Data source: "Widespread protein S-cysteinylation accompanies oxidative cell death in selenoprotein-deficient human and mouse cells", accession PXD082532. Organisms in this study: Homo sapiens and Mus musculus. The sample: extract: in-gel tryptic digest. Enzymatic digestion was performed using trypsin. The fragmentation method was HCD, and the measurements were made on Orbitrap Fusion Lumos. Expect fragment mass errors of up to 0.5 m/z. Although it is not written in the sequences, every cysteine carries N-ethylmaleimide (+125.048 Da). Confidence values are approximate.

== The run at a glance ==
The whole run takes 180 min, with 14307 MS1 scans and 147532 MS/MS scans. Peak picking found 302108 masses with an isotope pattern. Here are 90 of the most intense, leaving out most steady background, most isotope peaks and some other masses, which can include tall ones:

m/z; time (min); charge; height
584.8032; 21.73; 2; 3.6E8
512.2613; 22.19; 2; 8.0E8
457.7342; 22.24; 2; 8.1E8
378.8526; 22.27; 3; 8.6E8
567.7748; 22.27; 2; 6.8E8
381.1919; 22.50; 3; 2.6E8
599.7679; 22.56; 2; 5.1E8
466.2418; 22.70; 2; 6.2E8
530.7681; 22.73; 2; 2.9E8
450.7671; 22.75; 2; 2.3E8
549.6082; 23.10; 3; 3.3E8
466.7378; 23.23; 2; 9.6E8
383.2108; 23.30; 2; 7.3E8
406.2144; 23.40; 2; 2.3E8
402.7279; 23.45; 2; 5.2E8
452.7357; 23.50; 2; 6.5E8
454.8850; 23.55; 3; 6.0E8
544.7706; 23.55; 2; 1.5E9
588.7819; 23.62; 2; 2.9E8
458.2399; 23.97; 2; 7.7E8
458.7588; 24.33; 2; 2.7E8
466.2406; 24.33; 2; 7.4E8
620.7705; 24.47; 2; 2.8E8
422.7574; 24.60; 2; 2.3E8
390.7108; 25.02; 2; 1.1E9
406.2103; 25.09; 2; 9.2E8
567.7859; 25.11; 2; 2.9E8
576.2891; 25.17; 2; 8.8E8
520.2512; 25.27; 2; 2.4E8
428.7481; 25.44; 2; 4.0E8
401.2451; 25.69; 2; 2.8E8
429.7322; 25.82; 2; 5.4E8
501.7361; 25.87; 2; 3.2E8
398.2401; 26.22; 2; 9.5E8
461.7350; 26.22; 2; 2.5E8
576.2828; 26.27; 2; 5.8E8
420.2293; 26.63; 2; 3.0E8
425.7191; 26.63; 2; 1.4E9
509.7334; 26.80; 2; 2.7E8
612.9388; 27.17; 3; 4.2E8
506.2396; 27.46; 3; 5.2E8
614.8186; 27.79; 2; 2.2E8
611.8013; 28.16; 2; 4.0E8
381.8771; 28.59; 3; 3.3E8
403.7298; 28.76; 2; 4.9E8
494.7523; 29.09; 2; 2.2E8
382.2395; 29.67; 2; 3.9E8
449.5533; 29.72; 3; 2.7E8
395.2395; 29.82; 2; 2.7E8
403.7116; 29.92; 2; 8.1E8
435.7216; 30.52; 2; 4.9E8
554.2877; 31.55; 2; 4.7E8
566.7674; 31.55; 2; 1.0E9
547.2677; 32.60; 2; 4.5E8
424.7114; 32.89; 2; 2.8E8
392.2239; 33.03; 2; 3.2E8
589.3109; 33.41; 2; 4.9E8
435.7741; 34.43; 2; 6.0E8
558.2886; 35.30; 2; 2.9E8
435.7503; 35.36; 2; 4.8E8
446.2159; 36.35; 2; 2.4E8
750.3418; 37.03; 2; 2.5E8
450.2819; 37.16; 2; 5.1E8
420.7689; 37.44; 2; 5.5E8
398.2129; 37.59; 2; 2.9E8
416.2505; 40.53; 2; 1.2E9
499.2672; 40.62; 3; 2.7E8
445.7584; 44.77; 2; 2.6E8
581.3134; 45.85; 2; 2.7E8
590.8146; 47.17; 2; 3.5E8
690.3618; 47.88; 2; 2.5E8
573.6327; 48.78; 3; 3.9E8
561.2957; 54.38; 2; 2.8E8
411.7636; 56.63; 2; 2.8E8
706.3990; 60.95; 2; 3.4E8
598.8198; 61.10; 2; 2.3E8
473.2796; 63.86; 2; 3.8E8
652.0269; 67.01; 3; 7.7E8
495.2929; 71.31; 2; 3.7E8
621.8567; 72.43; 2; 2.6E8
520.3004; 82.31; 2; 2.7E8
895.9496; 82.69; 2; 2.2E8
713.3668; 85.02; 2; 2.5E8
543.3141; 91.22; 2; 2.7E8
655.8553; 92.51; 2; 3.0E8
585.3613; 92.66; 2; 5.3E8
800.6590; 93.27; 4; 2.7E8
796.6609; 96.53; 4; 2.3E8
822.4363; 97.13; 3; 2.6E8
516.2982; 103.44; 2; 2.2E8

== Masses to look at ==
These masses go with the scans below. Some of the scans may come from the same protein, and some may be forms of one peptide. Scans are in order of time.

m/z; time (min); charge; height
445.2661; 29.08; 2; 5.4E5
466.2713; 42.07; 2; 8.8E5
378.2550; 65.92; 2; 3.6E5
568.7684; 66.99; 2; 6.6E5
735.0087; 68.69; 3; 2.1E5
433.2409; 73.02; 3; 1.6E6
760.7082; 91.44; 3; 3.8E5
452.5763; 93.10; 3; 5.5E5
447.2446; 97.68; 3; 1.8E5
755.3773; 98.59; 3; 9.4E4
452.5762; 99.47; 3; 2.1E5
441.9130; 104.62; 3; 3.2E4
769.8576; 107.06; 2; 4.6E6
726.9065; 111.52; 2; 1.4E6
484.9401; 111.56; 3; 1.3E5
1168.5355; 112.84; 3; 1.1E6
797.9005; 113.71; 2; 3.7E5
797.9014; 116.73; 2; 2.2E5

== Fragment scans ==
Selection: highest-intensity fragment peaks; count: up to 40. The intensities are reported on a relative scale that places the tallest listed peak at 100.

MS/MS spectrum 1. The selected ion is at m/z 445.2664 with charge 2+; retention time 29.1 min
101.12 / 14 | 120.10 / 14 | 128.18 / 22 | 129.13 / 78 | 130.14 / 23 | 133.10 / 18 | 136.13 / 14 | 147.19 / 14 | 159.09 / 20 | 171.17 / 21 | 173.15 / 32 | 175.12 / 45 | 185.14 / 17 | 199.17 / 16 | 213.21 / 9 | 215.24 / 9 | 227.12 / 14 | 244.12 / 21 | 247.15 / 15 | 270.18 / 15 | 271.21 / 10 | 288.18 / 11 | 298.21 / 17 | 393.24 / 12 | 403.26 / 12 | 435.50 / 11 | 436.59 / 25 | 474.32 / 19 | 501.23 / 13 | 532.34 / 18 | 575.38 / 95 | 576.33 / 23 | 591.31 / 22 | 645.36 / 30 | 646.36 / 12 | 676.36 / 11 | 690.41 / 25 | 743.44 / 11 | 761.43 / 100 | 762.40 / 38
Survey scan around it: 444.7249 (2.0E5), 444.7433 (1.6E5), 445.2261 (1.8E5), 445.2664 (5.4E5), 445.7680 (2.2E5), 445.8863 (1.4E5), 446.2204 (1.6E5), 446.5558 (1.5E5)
Assignment: KWTSVIR (99%)
From: Platelet-activating factor acetylhydrolase IB subunit beta (PAFAH1B1, P43034, Homo sapiens)
Explained peaks: 101.12: a1, 159.09: W immonium, 175.12: y1, 270.18: y2-H2O, 288.18: y2, 298.21: b2-NH3, 436.59: precursor-H2O^2+, 474.32: y4, 575.38: y5, 576.33: y5 M+1, 743.44: y6-H2O, 761.43: y6, 762.40: y6 M+1

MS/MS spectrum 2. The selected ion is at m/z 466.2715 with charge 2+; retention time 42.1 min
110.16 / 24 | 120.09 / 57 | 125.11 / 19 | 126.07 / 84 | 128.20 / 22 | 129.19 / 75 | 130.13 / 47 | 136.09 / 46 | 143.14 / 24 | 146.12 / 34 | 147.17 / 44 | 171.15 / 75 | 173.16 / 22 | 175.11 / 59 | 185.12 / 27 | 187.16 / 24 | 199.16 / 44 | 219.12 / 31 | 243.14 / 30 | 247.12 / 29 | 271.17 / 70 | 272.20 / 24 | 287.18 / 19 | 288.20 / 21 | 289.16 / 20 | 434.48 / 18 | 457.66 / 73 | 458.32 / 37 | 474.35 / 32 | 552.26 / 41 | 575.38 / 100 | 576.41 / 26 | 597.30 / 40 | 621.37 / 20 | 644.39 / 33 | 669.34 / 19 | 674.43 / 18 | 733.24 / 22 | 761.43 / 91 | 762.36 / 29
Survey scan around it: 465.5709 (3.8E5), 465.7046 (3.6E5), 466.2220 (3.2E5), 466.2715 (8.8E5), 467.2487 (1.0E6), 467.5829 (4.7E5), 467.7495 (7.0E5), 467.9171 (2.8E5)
Compared with scan 1, the neutral mass is about 42.01 Da heavier. The peaks in common include scan 1's y1, y2, y4, y5 and y6.
Assignment: [Acetyl]-KWTSVIR (90%)
From: Platelet-activating factor acetylhydrolase IB subunit beta (PAFAH1B1, P43034, Homo sapiens)
Explained peaks: 143.14: a1, 171.15: b1, 175.11: y1, 288.20: y2, 457.66: precursor-H2O^2+, 458.32: b3, 474.35: y4, 575.38: y5, 576.41: y5 M+1, 644.39: b5, 761.43: y6, 762.36: y6 M+1

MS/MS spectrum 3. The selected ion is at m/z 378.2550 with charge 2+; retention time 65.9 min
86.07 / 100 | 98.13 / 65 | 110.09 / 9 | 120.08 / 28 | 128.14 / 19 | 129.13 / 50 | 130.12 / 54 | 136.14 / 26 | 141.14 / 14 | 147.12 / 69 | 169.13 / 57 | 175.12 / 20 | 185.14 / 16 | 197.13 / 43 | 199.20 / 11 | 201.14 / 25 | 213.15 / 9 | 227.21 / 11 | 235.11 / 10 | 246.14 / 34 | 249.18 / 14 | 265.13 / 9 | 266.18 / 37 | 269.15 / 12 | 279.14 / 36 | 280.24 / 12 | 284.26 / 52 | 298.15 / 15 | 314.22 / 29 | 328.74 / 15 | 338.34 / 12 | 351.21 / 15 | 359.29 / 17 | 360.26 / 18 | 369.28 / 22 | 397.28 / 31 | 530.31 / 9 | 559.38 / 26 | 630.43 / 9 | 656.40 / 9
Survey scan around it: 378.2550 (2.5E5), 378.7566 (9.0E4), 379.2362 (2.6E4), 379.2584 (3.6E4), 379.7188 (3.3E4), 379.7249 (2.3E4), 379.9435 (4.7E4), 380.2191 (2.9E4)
Assignment: [Delta:H(2)C(2)]-VASLLVK (85%); or something else (15%)
From: Hypoxanthine-guanine phosphoribosyltransferase (HPRT1, P00492, Homo sapiens) (or a close relative)
Explained peaks: 86.07: L/I immonium, 98.13: a1, 129.13: y1-H2O, 130.12: y1-NH3, 147.12: y1, 169.13: a2, 197.13: b2, 246.14: y2, 266.18: b3-H2O, 284.26: b3, 359.29: y3, 397.28: b4, 559.38: y5, 630.43: y6

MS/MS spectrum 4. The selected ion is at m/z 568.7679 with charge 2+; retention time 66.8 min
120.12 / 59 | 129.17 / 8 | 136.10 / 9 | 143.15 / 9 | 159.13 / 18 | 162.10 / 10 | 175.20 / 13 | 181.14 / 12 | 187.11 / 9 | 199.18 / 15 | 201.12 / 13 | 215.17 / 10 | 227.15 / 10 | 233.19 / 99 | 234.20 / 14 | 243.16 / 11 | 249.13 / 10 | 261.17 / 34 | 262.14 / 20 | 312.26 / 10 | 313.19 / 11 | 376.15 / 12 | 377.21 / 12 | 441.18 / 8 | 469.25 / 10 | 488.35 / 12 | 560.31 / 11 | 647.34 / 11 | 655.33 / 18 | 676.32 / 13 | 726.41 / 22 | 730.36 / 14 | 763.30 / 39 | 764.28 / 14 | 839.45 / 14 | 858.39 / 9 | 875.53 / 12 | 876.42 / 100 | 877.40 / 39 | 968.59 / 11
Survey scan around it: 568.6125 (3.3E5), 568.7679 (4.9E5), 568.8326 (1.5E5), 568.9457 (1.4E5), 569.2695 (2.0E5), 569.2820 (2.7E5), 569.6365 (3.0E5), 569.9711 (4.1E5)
Assignment: FILSCADDK (99%)
From: Platelet-activating factor acetylhydrolase IB subunit beta (PAFAH1B1, P43034, Homo sapiens)
Explained peaks: 129.17: y1-H2O, 233.19: a2, 243.16: b2-H2O, 261.17: b2, 262.14: y2, 377.21: y3, 676.32: y5, 763.30: y6, 764.28: y6 M+1, 875.53: b7, 876.42: y7, 877.40: y7 M+1

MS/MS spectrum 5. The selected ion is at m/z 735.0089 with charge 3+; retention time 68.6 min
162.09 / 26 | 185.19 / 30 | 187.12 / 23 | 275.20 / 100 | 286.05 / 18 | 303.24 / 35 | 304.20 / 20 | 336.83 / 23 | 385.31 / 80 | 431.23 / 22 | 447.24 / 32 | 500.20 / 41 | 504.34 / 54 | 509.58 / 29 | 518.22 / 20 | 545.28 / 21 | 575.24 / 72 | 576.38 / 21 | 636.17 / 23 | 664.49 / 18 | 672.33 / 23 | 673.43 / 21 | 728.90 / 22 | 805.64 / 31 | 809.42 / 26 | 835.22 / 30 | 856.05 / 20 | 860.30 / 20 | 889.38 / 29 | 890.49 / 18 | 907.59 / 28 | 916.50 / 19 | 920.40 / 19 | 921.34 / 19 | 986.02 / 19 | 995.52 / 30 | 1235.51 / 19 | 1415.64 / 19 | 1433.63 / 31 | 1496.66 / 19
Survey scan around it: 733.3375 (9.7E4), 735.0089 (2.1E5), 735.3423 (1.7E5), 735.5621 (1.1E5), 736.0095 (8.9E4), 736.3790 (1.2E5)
Assignment: not identified

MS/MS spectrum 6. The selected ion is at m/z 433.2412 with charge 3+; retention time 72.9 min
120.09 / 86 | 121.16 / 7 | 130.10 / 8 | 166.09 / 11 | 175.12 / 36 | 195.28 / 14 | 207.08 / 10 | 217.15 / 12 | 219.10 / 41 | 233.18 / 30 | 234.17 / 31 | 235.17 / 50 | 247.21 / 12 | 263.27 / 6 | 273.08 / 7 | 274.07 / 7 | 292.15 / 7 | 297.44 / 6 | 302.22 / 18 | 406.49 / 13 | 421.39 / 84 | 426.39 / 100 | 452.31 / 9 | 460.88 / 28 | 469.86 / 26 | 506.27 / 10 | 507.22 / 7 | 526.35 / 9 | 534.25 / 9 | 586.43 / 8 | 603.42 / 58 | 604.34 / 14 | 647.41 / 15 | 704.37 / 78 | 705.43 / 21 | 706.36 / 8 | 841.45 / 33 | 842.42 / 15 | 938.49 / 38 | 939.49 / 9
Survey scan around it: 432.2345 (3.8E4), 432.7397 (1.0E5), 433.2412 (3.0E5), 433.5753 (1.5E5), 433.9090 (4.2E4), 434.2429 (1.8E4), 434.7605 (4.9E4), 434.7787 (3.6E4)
Assignment: VFIPHGLIMDR (99%)
From: Hypoxanthine-guanine phosphoribosyltransferase (HPRT1, P00492, Homo sapiens)
Explained peaks: 120.09: F immonium, 175.12: y1, 219.10: a2, 247.21: b2, 273.08: y2-NH3, 421.39: y7^2+, 460.88: y8-H2O^2+, 469.86: y8^2+, 526.35: y9^2+, 534.25: y4, 647.41: y5, 704.37: y6, 705.43: y6 M+1, 841.45: y7, 842.42: y7 M+1, 938.49: y8, 939.49: y8 M+1

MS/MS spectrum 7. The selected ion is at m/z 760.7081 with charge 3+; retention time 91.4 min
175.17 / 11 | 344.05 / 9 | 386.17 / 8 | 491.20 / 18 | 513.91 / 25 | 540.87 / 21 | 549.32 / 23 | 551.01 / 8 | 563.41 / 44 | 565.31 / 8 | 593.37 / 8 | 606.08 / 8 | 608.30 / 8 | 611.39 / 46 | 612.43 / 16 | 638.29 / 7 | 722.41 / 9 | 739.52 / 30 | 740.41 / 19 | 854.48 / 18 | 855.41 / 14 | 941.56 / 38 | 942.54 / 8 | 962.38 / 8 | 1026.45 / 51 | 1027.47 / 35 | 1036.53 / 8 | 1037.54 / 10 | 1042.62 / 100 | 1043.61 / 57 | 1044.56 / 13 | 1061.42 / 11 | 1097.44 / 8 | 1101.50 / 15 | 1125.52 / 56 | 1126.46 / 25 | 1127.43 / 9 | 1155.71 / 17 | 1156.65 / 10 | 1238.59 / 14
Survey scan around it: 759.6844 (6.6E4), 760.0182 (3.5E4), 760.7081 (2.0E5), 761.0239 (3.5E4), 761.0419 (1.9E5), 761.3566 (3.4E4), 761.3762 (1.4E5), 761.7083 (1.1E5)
Assignment: CNLHM[Oxidation]N[Deamidated]GNVITSDQPILLR (75%); or CN[Deamidated]LHM[Oxidation]NGNVITSDQPILLR (20%)
The fragments leave the site open.
From: Polymerase delta-interacting protein 3 (POLDIP3, Q9BY77, Homo sapiens)
Explained peaks for the leading candidate: 175.17: y1, 513.91: b8^2+, 563.41: b9^2+, 565.31: a4, 593.37: b4, 611.39: y5, 612.43: y5 M+1, 722.41: y6-NH3 or b5-H2O, 739.52: y6, 854.48: y7, 941.56: y8, 942.54: y8 M+1, 1026.45: b8, 1027.47: b8 M+1, 1042.62: y9, 1043.61: y9 M+1, 1125.52: b9, 1126.46: b9 M+1, 1155.71: y10, 1156.65: y10 M+1, 1238.59: b10

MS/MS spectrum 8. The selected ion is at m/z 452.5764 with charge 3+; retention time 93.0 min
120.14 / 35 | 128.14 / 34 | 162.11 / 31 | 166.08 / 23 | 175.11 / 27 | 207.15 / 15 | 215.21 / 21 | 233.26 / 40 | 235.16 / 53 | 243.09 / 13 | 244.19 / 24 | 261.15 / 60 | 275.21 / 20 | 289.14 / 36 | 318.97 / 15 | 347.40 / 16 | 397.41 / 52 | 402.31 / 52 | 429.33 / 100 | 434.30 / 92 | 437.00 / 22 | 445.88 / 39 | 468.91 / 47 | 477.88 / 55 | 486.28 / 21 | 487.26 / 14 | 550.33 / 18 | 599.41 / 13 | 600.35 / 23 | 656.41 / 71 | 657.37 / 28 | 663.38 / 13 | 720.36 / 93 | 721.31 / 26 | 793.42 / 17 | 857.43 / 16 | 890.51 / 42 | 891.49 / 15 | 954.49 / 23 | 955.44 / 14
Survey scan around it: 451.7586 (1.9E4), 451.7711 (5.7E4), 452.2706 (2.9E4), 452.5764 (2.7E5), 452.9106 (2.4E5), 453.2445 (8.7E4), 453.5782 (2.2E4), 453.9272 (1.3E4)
Assignment: [Acetyl]-VFIPHGLIM[Oxidation]DR (85%); or something else (15%)
From: Hypoxanthine-guanine phosphoribosyltransferase (HPRT1, P00492, Homo sapiens)
Explained peaks: 120.14: F immonium, 175.11: y1, 261.15: a2, 289.14: b2, 318.97: b5^2+ or y8^3+, 347.40: b6^2+, 402.31: b3, 429.33: y7^2+, 477.88: y8^2+, 550.33: y4, 663.38: y5, 720.36: y6, 721.31: y6 M+1, 857.43: y7, 954.49: y8, 955.44: y8 M+1

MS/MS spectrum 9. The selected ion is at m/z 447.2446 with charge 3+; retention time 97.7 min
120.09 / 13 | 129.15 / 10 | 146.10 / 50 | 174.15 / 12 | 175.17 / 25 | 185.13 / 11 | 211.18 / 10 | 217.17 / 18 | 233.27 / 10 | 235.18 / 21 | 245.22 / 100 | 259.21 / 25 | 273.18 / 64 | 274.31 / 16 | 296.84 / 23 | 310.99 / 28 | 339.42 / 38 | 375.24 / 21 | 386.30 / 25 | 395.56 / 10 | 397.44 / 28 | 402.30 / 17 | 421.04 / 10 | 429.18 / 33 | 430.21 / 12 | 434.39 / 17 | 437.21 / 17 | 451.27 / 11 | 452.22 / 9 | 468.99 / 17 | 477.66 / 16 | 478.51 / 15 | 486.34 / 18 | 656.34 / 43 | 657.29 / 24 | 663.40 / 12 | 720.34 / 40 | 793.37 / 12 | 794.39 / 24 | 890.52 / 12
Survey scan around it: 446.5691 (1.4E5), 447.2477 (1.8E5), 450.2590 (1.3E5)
Compared with scan 8, this peptide measures about 16.00 Da lighter. Recurring here: scan 8's y1, y5, y6, y7^2+ and y8^2+. Moved by the same mass, divided by the ion's charge: scan 8's b2 to 273.18, b3 to 386.30, b6^2+ to 339.42.
Assignment: [Delta:H(2)C(2)]-VFIPHGLIM[Oxidation]DR (85%); or something else (15%)
From: Hypoxanthine-guanine phosphoribosyltransferase (HPRT1, P00492, Homo sapiens)
Explained peaks: 120.09: F immonium, 175.17: y1, 245.22: a2, 273.18: b2, 310.99: b5^2+, 339.42: b6^2+, 386.30: b3, 429.18: y7^2+, 437.21: y3, 477.66: y8^2+, 663.40: y5, 720.34: y6

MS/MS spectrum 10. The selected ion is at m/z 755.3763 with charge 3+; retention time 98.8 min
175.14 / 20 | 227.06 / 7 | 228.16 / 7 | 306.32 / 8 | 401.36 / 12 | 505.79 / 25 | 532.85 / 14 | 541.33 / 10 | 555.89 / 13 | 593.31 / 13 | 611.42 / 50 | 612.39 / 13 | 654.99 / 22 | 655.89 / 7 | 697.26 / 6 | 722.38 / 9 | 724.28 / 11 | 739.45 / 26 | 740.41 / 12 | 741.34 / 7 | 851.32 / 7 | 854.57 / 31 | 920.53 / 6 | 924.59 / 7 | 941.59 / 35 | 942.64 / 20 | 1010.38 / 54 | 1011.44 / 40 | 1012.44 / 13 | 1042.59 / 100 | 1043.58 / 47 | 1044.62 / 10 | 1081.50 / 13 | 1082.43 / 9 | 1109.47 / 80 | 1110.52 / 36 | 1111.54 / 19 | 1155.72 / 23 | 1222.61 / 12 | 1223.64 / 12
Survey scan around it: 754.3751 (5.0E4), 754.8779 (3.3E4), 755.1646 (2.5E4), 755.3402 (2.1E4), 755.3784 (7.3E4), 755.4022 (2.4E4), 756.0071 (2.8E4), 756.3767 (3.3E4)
Assignment: CNLHMN[Deamidated]GNVITSDQPILLR (70%); or CNLHMNGN[Deamidated]VITSDQPILLR (25%)
The fragments leave the site open.
From: Polymerase delta-interacting protein 3 (POLDIP3, Q9BY77, Homo sapiens)
Explained peaks for the leading candidate: 175.14: y1, 306.32: y5^2+, 401.36: y3, 505.79: b8^2+, 593.31: b4, 611.42: y5, 612.39: y5 M+1, 722.38: y6-NH3, 724.28: b5, 739.45: y6, 740.41: y6 M+1, 854.57: y7, 924.59: y8-NH3, 941.59: y8, 942.64: y8 M+1, 1010.38: b8, 1011.44: b8 M+1, 1042.59: y9, 1043.58: y9 M+1, 1081.50: a9, 1109.47: b9, 1110.52: b9 M+1, 1155.72: y10, 1222.61: b10

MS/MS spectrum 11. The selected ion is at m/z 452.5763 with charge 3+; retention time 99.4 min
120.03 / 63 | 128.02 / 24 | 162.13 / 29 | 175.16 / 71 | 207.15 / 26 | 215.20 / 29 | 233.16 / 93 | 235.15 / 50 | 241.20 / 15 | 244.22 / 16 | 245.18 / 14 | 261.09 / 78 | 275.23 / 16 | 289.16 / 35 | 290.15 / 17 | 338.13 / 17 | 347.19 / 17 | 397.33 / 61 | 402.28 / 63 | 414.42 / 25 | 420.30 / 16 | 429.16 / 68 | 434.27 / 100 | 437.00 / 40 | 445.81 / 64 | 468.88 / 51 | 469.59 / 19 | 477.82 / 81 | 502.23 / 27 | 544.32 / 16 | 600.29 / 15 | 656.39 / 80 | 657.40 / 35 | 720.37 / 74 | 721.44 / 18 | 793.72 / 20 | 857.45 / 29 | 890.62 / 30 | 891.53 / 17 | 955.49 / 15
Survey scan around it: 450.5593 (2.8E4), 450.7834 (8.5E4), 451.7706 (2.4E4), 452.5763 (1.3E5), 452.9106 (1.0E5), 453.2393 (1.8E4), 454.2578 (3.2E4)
The same precursor as scan 8, but 6 min later. Shared peaks include that scan's b2, b3, b6^2+, y1, y6, y7, y7^2+ and y8^2+.
Assignment: [Acetyl]-VFIPHGLIM[Oxidation]DR (90%)
From: Hypoxanthine-guanine phosphoribosyltransferase (HPRT1, P00492, Homo sapiens)
Explained peaks: 120.03: F immonium, 175.16: y1, 261.09: a2, 289.16: b2, 290.15: y2, 338.13: b6-H2O^2+, 347.19: b6^2+, 402.28: b3, 420.30: y7-H2O^2+ or y3-NH3, 429.16: y7^2+, 437.00: y3, 477.82: y8^2+, 720.37: y6, 721.44: y6 M+1, 857.45: y7

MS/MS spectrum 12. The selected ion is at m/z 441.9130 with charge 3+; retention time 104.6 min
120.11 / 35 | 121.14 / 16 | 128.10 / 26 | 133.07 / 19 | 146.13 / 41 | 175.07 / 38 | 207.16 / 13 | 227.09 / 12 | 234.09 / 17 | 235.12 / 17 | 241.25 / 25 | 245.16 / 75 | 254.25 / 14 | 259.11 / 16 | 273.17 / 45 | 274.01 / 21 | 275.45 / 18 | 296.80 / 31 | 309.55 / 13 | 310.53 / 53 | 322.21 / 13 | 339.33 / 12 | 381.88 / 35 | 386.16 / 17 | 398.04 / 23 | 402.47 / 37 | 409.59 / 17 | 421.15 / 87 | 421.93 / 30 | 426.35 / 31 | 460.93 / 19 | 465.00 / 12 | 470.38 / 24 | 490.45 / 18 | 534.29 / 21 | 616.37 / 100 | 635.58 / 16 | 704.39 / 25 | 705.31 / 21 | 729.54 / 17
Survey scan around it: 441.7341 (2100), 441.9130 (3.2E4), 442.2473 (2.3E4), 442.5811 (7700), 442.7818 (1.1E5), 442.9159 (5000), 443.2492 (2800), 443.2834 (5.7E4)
Compared with scan 9, this peptide measures about 15.99 Da lighter. The peaks in common include scan 9's b2, b3, b5^2+, b6^2+ and y1. Moved by the same mass: that scan's y3 to 421.15, y6 to 704.39.
Assignment: [Delta:H(2)C(2)]-VFIPHGLIMDR (85%); or something else (15%)
From: Hypoxanthine-guanine phosphoribosyltransferase (HPRT1, P00492, Homo sapiens)
Explained peaks: 120.11: F immonium, 175.07: y1, 245.16: a2, 273.17: b2, 310.53: b5^2+, 339.33: b6^2+, 386.16: b3, 421.15: y3, 460.93: y8-H2O^2+, 534.29: y4, 704.39: y6

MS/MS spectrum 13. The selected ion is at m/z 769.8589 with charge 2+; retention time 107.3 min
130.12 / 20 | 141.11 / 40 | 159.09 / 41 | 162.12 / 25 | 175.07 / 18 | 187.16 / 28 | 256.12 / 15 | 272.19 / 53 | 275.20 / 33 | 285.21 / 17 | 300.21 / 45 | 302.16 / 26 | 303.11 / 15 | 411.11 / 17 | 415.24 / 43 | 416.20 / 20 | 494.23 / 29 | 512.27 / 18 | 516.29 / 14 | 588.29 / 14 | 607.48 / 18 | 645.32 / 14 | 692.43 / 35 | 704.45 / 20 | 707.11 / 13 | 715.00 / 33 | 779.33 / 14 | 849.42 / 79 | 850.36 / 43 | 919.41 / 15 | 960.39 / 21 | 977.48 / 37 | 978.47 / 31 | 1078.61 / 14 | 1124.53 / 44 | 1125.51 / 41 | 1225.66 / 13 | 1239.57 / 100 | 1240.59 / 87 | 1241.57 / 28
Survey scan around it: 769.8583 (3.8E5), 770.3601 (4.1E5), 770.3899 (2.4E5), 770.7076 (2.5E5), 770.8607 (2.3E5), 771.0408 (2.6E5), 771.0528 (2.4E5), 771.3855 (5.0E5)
Assignment: LWDFQGFECIR (99%)
From: Platelet-activating factor acetylhydrolase IB subunit beta (PAFAH1B1, P43034, Homo sapiens)
Explained peaks: 159.09: W immonium, 175.07: y1, 272.19: a2, 300.21: b2, 415.24: b3, 516.29: y3, 645.32: y4, 704.45: y10-H2O^2+, 849.42: y6, 850.36: y6 M+1, 960.39: y7-NH3, 977.48: y7, 1124.53: y8, 1239.57: y9, 1240.59: y9 M+1

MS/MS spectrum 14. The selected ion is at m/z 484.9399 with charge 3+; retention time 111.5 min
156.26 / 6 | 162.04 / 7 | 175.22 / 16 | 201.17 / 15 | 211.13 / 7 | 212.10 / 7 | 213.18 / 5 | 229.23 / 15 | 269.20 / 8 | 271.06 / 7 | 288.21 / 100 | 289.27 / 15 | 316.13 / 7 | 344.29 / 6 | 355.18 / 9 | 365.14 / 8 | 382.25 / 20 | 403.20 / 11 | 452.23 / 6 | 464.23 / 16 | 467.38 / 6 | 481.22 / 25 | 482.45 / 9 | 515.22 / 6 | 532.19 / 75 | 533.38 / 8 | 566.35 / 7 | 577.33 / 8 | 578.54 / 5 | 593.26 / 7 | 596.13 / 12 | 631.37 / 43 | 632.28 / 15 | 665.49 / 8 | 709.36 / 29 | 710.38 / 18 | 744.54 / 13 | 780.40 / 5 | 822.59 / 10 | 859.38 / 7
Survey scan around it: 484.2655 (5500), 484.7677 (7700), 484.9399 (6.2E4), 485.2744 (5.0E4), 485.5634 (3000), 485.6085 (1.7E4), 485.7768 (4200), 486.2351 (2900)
Assignment: NPGLVLDIVEDLR (99%)
From: Deoxyhypusine synthase (DHPS, P49366, Homo sapiens)
Explained peaks: 175.22: y1, 212.10: b2, 269.20: b3, 288.21: y2, 316.13: y5^2+, 355.18: b7^2+, 365.14: b4-NH3, 382.25: b4, 403.20: y3, 464.23: b5-NH3, 481.22: b5, 515.22: y4-NH3, 532.19: y4, 533.38: y4 M+1, 631.37: y5, 632.28: y5 M+1, 709.36: b7, 744.54: y6, 822.59: b8, 859.38: y7

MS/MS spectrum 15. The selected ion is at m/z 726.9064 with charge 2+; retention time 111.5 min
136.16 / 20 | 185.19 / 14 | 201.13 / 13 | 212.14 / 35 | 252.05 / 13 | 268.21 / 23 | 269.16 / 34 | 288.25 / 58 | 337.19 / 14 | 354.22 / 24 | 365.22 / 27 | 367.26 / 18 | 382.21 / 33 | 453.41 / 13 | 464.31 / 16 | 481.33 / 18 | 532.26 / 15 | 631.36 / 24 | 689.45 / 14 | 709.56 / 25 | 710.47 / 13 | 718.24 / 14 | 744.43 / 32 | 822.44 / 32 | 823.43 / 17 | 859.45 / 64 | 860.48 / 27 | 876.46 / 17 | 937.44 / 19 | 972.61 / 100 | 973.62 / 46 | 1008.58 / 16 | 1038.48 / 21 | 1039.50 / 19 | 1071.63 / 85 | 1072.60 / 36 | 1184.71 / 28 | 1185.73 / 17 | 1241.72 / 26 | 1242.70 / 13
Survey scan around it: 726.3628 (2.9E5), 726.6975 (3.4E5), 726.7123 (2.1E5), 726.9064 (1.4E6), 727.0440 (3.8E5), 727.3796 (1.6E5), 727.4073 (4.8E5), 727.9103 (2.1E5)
The same neutral mass as scan 14, at another charge and at about the same time. Recurring here: that scan's b5, b7, b8, y2, y4, y5, y6 and y7.
Assignment: NPGLVLDIVEDLR (99%)
From: Deoxyhypusine synthase (DHPS, P49366, Homo sapiens)
Explained peaks: 212.14: b2, 252.05: b3-NH3, 269.16: b3, 288.25: y2, 354.22: a4, 365.22: b4-NH3, 382.21: b4, 464.31: b5-NH3, 481.33: b5, 532.26: y4, 631.36: y5, 709.56: b7, 710.47: b7 M+1, 718.24: precursor-H2O^2+, 744.43: y6, 822.44: b8, 823.43: b8 M+1, 859.45: y7, 860.48: y7 M+1, 972.61: y8, 973.62: y8 M+1, 1071.63: y9, 1072.60: y9 M+1, 1184.71: y10, 1185.73: y10 M+1, 1241.72: y11, 1242.70: y11 M+1

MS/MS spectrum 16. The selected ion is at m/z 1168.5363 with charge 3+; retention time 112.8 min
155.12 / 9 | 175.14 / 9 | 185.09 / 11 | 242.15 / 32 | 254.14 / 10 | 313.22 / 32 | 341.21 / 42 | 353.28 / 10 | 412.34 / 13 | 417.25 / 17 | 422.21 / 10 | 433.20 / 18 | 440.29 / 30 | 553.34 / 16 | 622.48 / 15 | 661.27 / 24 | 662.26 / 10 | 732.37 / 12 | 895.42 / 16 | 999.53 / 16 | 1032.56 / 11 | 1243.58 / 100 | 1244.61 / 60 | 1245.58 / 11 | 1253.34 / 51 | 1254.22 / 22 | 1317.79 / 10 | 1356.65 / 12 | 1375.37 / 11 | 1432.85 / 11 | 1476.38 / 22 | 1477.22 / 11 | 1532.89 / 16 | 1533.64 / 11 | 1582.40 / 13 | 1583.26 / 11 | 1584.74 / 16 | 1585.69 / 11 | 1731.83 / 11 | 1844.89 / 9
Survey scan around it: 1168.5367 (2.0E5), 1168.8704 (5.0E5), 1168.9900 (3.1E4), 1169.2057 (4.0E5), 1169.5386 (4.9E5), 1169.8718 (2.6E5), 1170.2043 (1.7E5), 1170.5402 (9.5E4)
Assignment: SPGVVISDDEPGYDLDLFCIPNHYAEDLER (99%)
From: Hypoxanthine-guanine phosphoribosyltransferase (HPRT1, P00492, Homo sapiens)
Explained peaks: 175.14: y1, 185.09: b2, 242.15: b3, 313.22: a4, 341.21: b4, 412.34: a5, 417.25: y3, 422.21: b5-H2O, 440.29: b5, 553.34: b6, 622.48: y10^2+, 661.27: y5, 662.26: y5 M+1, 732.37: y6, 895.42: y7, 999.53: b10, 1032.56: y8, 1243.58: y10, 1244.61: y10 M+1, 1253.34: y20^2+, 1317.79: y21^2+, 1356.65: y11, 1375.37: y22^2+, 1432.85: y23^2+, 1476.38: y24^2+, 1532.89: y25^2+, 1582.40: y26^2+, 1584.74: y12, 1585.69: y12 M+1, 1731.83: y13, 1844.89: y14

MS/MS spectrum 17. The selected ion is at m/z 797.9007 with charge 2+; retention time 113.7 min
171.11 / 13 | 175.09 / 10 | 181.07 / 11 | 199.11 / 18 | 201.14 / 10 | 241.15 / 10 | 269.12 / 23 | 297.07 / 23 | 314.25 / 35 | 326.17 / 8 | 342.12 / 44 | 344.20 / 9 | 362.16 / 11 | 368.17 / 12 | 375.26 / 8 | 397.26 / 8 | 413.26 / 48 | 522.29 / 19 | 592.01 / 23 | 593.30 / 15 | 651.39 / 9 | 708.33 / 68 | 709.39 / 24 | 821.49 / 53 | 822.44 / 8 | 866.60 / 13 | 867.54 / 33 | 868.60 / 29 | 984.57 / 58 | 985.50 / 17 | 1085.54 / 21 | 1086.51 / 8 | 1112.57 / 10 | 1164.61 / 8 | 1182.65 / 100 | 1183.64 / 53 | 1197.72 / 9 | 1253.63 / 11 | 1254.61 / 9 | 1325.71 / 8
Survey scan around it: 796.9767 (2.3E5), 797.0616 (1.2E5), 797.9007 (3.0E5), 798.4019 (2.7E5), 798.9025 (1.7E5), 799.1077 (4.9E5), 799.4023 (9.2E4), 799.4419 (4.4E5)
Assignment: CLAPTYLGEFSLR (99%)
From: Deoxyhypusine synthase (DHPS, P49366, Homo sapiens)
Explained peaks: 175.09: y1, 201.14: a1, 314.25: a2, 342.12: b2, 375.26: y3, 413.26: b3, 522.29: y4, 592.01: y10^2+, 593.30: b5-H2O, 651.39: y5, 708.33: y6, 709.39: y6 M+1, 821.49: y7, 822.44: y7 M+1, 984.57: y8, 985.50: y8 M+1, 1085.54: y9, 1086.51: y9 M+1, 1164.61: y10-H2O, 1182.65: y10, 1183.64: y10 M+1, 1253.63: y11, 1254.61: y11 M+1

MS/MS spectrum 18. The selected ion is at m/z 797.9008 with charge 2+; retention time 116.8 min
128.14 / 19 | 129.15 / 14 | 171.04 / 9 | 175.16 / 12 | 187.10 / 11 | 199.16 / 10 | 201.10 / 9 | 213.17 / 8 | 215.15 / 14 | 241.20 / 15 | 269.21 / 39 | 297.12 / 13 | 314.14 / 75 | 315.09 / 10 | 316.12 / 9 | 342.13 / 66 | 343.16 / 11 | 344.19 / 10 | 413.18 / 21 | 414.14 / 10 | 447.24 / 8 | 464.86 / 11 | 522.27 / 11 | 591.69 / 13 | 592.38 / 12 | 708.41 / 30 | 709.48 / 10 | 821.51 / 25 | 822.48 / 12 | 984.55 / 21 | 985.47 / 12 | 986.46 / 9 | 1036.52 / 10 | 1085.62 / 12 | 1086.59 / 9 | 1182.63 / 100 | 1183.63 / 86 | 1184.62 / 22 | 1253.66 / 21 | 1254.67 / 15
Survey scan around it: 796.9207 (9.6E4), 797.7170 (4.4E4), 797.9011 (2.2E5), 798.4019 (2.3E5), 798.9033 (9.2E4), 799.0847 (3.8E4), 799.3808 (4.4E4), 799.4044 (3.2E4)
The same precursor as scan 17, but 3 min later. The peaks in common include scan 17's y1, y4, y6, y7, y8, y9, y10 and y11.
Assignment: CLAPTYLGEFSLR (99%)
From: Deoxyhypusine synthase (DHPS, P49366, Homo sapiens)
Explained peaks: 175.16: y1, 201.10: a1, 314.14: a2, 342.13: b2, 413.18: b3, 522.27: y4, 708.41: y6, 709.48: y6 M+1, 821.51: y7, 822.48: y7 M+1, 984.55: y8, 985.47: y8 M+1, 1085.62: y9, 1086.59: y9 M+1, 1182.63: y10, 1183.63: y10 M+1, 1253.66: y11, 1254.67: y11 M+1

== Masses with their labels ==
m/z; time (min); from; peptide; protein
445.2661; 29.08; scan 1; KWTSVIR; PAFAH1B1
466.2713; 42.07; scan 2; [Acetyl]-KWTSVIR; PAFAH1B1
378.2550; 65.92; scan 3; [Delta:H(2)C(2)]-VASLLVK; HPRT1 (or a close relative)
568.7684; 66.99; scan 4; FILSCADDK; PAFAH1B1
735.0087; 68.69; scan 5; unknown; -
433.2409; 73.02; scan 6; VFIPHGLIMDR; HPRT1
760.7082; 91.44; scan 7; CNLHM[Oxidation]N[Deamidated]GNVITSDQPILLR (site uncertain); POLDIP3
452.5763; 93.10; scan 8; [Acetyl]-VFIPHGLIM[Oxidation]DR; HPRT1
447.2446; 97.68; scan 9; [Delta:H(2)C(2)]-VFIPHGLIM[Oxidation]DR; HPRT1
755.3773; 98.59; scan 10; CNLHMN[Deamidated]GNVITSDQPILLR (site uncertain); POLDIP3
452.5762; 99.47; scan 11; [Acetyl]-VFIPHGLIM[Oxidation]DR; HPRT1
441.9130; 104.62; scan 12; [Delta:H(2)C(2)]-VFIPHGLIMDR; HPRT1
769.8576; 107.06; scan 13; LWDFQGFECIR; PAFAH1B1
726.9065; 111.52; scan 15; NPGLVLDIVEDLR; DHPS
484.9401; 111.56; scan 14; NPGLVLDIVEDLR; DHPS
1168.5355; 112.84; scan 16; SPGVVISDDEPGYDLDLFCIPNHYAEDLER; HPRT1
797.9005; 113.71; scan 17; CLAPTYLGEFSLR; DHPS
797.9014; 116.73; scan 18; CLAPTYLGEFSLR; DHPS

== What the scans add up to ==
- Scans 1, 2, 4 and 13: 3 peptides of Platelet-activating factor acetylhydrolase IB subunit beta (PAFAH1B1, P43034, Homo sapiens). These scans cover residues 54-60, 176-186 and 352-360 of its 410 residues.
- Scans 3, 6, 8, 9, 11, 12 and 16: 3 peptides of Hypoxanthine-guanine phosphoribosyltransferase (HPRT1, P00492, Homo sapiens). These scans cover residues 5-45 and 160-166 of its 218 residues. 1 of the peptides could also come from a close relative.
- Scans 14, 15, 17 and 18: 2 peptides of Deoxyhypusine synthase (DHPS, P49366, Homo sapiens). These scans cover residues 142-154 and 252-264 of its 369 residues.